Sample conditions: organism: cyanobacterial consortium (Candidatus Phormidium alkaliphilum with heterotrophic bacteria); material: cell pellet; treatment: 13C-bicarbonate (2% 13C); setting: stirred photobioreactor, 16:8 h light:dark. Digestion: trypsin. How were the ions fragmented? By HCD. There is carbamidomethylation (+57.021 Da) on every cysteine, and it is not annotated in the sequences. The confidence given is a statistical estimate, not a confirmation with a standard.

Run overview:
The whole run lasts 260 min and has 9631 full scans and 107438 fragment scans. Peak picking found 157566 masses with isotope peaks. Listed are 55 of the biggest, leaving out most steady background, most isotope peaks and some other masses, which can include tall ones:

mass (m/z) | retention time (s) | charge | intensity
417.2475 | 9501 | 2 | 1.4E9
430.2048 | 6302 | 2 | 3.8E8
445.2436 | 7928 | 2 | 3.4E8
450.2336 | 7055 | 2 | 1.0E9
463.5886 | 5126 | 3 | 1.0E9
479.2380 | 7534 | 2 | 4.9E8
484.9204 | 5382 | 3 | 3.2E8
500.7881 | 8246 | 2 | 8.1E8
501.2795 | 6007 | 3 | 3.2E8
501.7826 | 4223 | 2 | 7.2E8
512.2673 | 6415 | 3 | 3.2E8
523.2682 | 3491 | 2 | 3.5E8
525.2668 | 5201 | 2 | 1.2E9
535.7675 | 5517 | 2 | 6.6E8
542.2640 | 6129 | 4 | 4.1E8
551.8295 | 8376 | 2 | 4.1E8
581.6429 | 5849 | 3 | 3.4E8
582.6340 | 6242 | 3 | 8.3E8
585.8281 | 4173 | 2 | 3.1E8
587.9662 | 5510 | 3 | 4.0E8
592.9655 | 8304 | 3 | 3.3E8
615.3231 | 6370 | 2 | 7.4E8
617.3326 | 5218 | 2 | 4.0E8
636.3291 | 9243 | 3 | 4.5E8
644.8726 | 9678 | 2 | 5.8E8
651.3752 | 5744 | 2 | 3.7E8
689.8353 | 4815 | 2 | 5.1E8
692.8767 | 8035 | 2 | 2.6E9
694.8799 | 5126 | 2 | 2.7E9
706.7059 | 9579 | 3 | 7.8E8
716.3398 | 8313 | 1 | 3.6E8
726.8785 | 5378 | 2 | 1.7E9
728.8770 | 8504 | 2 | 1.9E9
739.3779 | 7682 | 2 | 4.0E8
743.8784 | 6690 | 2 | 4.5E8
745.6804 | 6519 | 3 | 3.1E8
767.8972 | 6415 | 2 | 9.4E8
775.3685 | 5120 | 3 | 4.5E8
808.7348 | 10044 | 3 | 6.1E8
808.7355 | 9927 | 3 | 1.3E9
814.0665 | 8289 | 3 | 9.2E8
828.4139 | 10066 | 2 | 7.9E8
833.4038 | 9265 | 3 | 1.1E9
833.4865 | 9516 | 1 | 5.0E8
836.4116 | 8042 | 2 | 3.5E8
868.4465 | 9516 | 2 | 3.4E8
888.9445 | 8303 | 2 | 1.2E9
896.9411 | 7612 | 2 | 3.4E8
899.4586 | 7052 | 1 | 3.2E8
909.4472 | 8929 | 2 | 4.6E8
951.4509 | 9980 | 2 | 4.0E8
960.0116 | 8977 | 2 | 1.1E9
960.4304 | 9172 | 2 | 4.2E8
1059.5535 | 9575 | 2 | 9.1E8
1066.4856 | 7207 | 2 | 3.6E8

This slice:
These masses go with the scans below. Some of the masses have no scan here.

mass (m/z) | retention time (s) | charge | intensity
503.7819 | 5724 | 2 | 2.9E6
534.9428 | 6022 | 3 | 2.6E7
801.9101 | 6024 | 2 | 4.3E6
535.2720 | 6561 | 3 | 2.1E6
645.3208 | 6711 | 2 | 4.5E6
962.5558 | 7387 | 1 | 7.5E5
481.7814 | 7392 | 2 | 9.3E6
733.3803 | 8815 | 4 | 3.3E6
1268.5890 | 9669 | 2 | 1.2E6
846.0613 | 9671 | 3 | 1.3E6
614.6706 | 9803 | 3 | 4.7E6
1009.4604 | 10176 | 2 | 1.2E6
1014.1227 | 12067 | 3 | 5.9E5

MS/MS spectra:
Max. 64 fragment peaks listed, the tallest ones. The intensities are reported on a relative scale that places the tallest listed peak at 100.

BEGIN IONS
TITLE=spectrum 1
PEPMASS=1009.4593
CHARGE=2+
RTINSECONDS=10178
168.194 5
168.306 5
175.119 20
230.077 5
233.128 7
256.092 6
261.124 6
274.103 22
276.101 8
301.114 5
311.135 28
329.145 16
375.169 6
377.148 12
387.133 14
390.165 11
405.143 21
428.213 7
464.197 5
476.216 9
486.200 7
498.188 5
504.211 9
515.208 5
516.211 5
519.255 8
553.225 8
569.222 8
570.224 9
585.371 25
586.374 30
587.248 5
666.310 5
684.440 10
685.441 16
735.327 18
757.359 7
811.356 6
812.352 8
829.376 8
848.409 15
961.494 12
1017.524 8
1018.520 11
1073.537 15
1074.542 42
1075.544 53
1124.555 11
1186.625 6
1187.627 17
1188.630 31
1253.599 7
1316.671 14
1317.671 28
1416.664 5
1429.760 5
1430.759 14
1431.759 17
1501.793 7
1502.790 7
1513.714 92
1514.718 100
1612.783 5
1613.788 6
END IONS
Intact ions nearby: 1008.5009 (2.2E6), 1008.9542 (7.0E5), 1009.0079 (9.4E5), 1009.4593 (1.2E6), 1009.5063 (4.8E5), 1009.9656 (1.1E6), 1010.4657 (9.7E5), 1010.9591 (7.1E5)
Sequence: ESGMVPYEYLLSESQER selected as M+1 (0.90)
Identified fragments:
1514.718 y12 isotope
1513.714 y12
274.103 b3
405.143 b4
175.119 y1
735.327 y6
848.409 y7
387.133 b4-H2O
377.148 a4
961.494 y8
1124.555 y9
390.165 PYE internal
504.211 b5
476.216 a5
519.255 y4
276.101 SGM internal
553.225 PYEY internal
1253.599 y10
757.359 y12^2+
486.200 b5-H2O
375.169 SGMV internal
256.092 b3-H2O
1613.788 y13 isotope
666.310 PYEYL internal
1416.664 y11
1612.783 y13

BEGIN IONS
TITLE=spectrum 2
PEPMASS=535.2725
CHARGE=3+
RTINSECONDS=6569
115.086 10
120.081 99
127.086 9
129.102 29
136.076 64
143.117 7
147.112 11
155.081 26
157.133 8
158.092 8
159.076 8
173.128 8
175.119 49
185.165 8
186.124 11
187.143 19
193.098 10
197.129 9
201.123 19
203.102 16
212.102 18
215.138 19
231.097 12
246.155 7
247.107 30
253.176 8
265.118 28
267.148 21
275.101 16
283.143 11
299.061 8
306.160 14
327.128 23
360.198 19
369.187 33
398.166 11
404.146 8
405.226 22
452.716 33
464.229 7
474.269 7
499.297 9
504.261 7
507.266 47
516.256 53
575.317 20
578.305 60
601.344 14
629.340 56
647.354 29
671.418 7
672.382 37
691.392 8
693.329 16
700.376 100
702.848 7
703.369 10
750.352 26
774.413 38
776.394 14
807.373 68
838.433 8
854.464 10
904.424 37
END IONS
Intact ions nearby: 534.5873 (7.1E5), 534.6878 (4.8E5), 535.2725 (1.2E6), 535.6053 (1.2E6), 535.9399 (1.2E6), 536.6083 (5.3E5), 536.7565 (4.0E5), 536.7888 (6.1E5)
Sequence: RPDFIAPGGN[+0.9840]AFGQR (0.99)
Identified fragments:
700.376 b6
120.081 F immonium
807.373 y8
578.305 y5
629.340 b5
516.256 b4
175.119 y1
507.266 y4
672.382 a6
904.424 y9
452.716 y9^2+
369.187 b3
750.352 y7
155.081 PG internal
327.128 PGGN[+0.9840] internal
360.198 y3
212.102 PGG internal
693.329 y6
601.344 a5
398.166 PGGN[+0.9840]A internal
127.086 PG-CO internal
158.092 y1-NH3

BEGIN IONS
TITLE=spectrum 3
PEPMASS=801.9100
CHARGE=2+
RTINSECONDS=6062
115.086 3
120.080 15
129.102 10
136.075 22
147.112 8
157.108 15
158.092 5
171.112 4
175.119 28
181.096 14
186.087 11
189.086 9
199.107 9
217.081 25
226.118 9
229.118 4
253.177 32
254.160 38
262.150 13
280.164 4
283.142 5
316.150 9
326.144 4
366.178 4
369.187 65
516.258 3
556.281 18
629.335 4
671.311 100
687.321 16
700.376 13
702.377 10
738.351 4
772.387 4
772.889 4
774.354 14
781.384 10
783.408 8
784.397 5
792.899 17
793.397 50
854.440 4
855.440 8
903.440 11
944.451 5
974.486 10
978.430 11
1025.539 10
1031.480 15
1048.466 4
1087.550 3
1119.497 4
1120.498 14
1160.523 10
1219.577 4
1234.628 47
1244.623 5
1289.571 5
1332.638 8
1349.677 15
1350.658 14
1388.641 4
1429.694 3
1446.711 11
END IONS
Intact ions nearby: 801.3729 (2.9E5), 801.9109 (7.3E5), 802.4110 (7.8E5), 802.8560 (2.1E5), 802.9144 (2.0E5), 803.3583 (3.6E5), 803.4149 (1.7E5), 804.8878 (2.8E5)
Against scan 2, the neutral mass is about 0.99 Da lighter. Shared peaks include that scan's b3, b4, b5, b6 and y1. Moved by the same mass: scan 2's y9 to 903.440.
Sequence: RPDFIAPGGNAFGQR (0.99)
Identified fragments:
369.187 b3
793.397 precursor-NH3^2+
1234.628 y12
254.160 b2
175.119 y1
792.899 precursor-H2O^2+
157.108 y1-H2O
120.080 F immonium
700.376 b6
903.440 y9
1446.711 y14
186.087 NA internal
974.486 y10
226.118 APG internal
1332.638 y13-NH3
283.142 APGG internal
158.092 y1-NH3
629.335 b5
854.440 b8
326.144 PGGN internal
516.258 b4
1429.694 y14-NH3
1087.550 y11

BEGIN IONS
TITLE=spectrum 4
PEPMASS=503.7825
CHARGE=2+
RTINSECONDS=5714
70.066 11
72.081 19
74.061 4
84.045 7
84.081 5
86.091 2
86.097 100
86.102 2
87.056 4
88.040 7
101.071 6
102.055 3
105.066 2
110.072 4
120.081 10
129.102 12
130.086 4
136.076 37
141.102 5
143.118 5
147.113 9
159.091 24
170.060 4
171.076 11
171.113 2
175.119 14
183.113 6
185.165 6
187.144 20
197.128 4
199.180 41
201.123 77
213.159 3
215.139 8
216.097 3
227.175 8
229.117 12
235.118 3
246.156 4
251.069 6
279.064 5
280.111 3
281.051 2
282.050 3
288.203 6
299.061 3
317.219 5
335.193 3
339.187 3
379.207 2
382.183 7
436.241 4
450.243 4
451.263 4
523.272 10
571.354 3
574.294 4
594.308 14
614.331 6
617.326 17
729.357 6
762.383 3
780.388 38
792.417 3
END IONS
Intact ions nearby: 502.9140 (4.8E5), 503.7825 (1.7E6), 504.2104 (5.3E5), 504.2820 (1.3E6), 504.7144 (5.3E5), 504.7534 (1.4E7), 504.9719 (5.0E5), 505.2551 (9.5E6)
Sequence: LLWASTSTK (0.99)
Identified fragments:
86.097 L/I immonium
199.180 a2
780.388 y7
159.091 W immonium
594.308 y6
129.102 y1-H2O
523.272 y5
147.113 y1
227.175 b2
382.183 y7-NH3^2+
84.081 K-NH3 immonium
130.086 y1-NH3
74.061 T immonium
436.241 y4
335.193 y3
762.383 y7-H2O

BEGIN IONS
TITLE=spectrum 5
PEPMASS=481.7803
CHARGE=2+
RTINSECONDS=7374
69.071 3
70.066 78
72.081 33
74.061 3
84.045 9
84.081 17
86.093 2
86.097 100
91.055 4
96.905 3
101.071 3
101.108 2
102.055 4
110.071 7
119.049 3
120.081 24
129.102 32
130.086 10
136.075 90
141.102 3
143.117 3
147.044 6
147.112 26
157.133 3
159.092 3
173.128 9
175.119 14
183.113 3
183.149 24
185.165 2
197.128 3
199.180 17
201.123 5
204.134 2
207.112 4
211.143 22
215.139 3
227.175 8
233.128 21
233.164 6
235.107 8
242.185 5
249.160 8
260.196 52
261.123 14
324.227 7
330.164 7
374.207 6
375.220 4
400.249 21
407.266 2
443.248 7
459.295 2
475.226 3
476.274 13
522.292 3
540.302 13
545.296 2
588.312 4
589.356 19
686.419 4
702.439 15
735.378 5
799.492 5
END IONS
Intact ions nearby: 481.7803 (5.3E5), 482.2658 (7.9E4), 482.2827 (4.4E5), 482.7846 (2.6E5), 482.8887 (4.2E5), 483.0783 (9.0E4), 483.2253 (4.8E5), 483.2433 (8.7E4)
Sequence: YPLITDLK (0.99)
Identified fragments:
86.097 L/I immonium
136.075 Y immonium
70.066 P immonium
260.196 y2
129.102 y1-H2O
147.112 y1
183.149 PL-CO internal
211.143 PL internal
400.249 y7^2+
233.128 a2
589.356 y5
84.081 K-NH3 immonium
199.180 LI-CO internal
702.439 y6
261.123 b2
540.302 PLITD internal
476.274 y4
130.086 y1-NH3
227.175 LI internal
330.164 ITD internal
324.227 PLI internal
443.248 LITD internal
374.207 b3
242.185 y2-H2O
799.492 y7
375.220 y3
74.061 T immonium
215.139 IT internal
197.128 IT-H2O internal
101.108 K immonium

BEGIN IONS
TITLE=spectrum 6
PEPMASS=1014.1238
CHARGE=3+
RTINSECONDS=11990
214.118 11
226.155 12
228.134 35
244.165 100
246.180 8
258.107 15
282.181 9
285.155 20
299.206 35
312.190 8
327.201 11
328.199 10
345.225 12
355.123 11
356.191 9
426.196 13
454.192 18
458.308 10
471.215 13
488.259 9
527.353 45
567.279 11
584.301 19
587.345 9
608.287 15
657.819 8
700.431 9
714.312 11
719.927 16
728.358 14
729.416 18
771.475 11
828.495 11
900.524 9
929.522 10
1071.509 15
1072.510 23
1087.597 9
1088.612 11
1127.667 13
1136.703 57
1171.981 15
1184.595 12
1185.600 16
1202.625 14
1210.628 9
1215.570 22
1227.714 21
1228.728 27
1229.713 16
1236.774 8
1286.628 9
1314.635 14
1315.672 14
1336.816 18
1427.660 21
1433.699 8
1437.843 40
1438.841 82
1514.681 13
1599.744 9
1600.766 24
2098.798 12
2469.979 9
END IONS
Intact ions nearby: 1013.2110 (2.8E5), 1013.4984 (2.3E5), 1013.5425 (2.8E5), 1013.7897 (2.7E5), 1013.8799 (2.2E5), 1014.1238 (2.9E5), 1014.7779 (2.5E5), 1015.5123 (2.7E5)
Sequence: IGGVAADLPYGWVDKCEDFCDYFDPK selected as M+3 (0.60)
Identified fragments:
244.165 y2
228.134 b3
299.206 a4
584.301 b7
226.155 y2-H2O
327.201 b4
488.259 y4-H2O

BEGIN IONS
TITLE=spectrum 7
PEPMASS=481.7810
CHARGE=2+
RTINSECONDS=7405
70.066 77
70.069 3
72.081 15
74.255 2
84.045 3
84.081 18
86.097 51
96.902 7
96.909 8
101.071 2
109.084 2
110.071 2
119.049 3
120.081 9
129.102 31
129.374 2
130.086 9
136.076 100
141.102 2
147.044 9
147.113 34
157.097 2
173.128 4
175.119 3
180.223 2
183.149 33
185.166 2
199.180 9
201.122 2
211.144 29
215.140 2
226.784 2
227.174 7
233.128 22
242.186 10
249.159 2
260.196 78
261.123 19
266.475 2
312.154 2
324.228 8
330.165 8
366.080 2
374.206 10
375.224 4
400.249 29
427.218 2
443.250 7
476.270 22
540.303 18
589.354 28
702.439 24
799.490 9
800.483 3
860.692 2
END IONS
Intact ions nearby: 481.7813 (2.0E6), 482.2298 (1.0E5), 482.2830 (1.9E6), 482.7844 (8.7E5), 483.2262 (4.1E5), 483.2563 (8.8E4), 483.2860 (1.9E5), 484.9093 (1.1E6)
Same precursor as scan 5. Recurring here: scan 5's y1, y2, y3, y4, y5, y6, y7 and y7^2+.
Sequence: YPLITDLK (0.99)
Identified fragments:
136.076 Y immonium
260.196 y2
70.066 P immonium
86.097 L/I immonium
147.113 y1
183.149 PL-CO internal
129.102 y1-H2O
400.249 y7^2+
211.144 PL internal
589.354 y5
702.439 y6
233.128 a2
476.270 y4
261.123 b2
540.303 PLITD internal
84.081 K-NH3 immonium
374.206 b3
242.186 y2-H2O
799.490 y7
130.086 y1-NH3
199.180 LI-CO internal
330.165 ITD internal
324.228 PLI internal
443.250 LITD internal
227.174 LI internal
375.224 y3
312.154 ITD-H2O internal
215.140 IT internal

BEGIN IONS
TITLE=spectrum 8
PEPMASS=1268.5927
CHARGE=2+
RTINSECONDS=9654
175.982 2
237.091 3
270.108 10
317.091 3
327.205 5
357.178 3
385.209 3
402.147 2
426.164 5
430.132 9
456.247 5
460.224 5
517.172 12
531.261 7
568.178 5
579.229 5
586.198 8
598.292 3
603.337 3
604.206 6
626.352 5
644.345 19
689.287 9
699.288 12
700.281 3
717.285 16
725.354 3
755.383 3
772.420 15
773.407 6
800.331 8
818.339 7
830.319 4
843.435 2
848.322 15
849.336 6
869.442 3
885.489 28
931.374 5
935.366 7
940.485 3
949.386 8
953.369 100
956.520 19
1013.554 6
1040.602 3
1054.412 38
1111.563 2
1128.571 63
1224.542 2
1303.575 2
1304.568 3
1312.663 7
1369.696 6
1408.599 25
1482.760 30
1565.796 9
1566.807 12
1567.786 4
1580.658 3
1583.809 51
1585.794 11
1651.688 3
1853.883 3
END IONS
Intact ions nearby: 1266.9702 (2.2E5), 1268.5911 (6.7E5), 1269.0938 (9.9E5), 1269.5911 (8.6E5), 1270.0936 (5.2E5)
Sequence: MKEAALQIAGDPSGITPGDCSSLMS (0.99)
Identified fragments:
953.369 y9
1128.571 b11
1583.809 b16
1054.412 y10
1482.760 b15
885.489 b8
1408.599 y14
644.345 b6
956.520 b9
1566.807 b16-NH3
517.172 PGDCS internal
270.108 GDP internal
1565.796 b16-H2O
531.261 b5
935.366 y9-H2O
1312.663 b13
1369.696 b14
604.206 PGDCSS internal
1013.554 b10
456.247 PSGIT internal
460.224 b4
385.209 EAAL internal
237.091 y2
1580.658 y16
357.178 IAGD internal
755.383 b7-NH3
1651.688 y17
869.442 b18^2+
1224.542 y12
1111.563 b11-NH3

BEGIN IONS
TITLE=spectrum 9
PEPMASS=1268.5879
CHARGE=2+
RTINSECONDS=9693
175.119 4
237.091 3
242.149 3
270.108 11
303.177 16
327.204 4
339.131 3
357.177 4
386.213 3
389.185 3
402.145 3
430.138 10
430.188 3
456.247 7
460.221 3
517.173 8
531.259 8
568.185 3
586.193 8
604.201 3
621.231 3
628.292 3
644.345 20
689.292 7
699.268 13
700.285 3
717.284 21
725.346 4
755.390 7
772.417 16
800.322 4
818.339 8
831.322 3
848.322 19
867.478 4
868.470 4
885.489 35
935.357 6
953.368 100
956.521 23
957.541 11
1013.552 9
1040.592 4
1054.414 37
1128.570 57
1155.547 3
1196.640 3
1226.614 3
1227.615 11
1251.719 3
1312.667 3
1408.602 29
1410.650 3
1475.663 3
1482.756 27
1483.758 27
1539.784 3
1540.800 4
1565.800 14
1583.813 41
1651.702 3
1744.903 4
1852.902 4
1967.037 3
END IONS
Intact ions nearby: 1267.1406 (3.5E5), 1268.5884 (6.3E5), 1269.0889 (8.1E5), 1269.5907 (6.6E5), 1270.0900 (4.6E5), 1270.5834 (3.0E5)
The same precursor as scan 8. Shared peaks include that scan's b13, b15, b16, y2, y9, y10, y14 and y17.
Sequence: MKEAALQIAGDPSGITPGDCSSLMS (0.99)
Identified fragments:
953.368 y9
1128.570 b11
1583.813 b16
1054.414 y10
885.489 b8
1408.602 y14
1482.756 b15
1483.758 b15 isotope
956.521 b9
644.345 b6
772.417 b7
1565.800 b16-H2O
270.108 GDP internal
430.138 PGDC internal
1013.552 b10
531.259 b5
517.173 PGDCS internal
456.247 PSGIT internal
755.390 b7-NH3
935.357 y9-H2O
867.478 b8-H2O
868.470 b8-NH3
357.177 IAGD internal
1852.902 b19
604.201 PGDCSS internal
389.185 b3
1312.667 b13
460.221 b4
242.149 LQ internal
237.091 y2
1651.702 y17

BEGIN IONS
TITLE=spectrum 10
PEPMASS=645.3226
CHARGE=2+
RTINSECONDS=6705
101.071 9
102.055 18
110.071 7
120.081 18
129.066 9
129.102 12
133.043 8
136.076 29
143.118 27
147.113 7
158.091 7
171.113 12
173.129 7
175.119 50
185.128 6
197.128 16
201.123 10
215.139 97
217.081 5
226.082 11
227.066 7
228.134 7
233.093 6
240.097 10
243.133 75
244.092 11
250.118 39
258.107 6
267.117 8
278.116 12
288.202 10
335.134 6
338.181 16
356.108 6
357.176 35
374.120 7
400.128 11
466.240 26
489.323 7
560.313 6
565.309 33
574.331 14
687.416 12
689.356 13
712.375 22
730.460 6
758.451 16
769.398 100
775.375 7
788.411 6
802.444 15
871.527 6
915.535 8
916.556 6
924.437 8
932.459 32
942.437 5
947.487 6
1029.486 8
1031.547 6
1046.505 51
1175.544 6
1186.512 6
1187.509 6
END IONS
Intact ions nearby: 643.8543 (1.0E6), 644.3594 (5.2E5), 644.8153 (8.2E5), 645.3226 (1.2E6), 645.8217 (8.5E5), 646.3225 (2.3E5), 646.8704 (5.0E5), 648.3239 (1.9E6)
Sequence: LENYGFVQYR selected as M+1 (0.99)
Identified fragments:
769.398 y6
215.139 a2
243.133 b2
1046.505 y8
175.119 y1
250.118 NY-CO internal
357.176 b3
565.309 y4
932.459 y7
136.076 Y immonium
466.240 y3
712.375 y5
120.081 F immonium
102.055 E immonium
338.181 y2
278.116 NY internal
226.082 EN-H2O internal
244.092 EN internal
101.071 Q immonium
1029.486 y8-NH3
228.134 VQ internal
158.091 y1-NH3
335.134 NYG internal
1175.544 y9

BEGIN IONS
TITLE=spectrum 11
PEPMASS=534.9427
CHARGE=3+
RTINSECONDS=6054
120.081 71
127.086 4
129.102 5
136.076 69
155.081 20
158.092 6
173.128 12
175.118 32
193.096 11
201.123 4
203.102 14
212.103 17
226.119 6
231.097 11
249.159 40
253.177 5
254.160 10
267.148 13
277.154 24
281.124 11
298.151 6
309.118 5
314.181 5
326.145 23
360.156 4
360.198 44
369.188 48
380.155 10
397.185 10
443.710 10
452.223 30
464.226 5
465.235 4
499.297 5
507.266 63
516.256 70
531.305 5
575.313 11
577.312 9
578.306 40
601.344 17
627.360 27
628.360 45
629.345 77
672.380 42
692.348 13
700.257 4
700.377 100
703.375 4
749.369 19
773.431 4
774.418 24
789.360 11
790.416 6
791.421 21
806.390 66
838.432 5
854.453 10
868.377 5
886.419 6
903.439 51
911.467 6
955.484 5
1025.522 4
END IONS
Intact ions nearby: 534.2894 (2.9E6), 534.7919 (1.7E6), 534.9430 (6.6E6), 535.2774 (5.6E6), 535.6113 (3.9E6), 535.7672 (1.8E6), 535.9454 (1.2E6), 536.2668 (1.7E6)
Same neutral mass as scan 3, in a different charge state and at about the same time. The peaks in common include scan 3's b2, b3, b4, b5, b6, b8, y1 and y9.
Sequence: RPDFIAPGGNAFGQR (0.99)
Identified fragments:
700.377 b6
629.345 b5
120.081 F immonium
516.256 b4
806.390 y8
507.266 y4
903.439 y9
369.188 b3
360.198 y3
672.380 a6
578.306 y5
175.118 y1
452.223 y9^2+
326.145 PGGN internal
155.081 PG internal
749.369 y7
212.103 PGG internal
601.344 a5
692.348 y6
789.360 y8-NH3
254.160 b2
443.710 y9-NH3^2+
854.453 b8
397.185 PGGNA internal
226.119 APG internal
158.092 y1-NH3
886.419 y9-NH3
911.467 b9
360.156 PDF internal
127.086 PG-CO internal
1025.522 b10

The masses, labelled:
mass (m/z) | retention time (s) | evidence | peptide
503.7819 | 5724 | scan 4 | LLWASTSTK
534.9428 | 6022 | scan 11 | RPDFIAPGGNAFGQR
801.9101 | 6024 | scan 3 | RPDFIAPGGNAFGQR
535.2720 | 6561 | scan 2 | RPDFIAPGGN[+0.9840]AFGQR
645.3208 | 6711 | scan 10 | LENYGFVQYR selected as M+1
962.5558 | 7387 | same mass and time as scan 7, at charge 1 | YPLITDLK
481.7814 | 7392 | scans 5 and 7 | YPLITDLK
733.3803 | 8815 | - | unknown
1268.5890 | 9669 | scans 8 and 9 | MKEAALQIAGDPSGITPGDCSSLMS
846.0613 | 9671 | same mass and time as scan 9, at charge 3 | MKEAALQIAGDPSGITPGDCSSLMS
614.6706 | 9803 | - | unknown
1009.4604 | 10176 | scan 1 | ESGMVPYEYLLSESQER selected as M+1
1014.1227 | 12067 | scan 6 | IGGVAADLPYGWVDKCEDFCDYFDPK selected as M+3 (uncertain)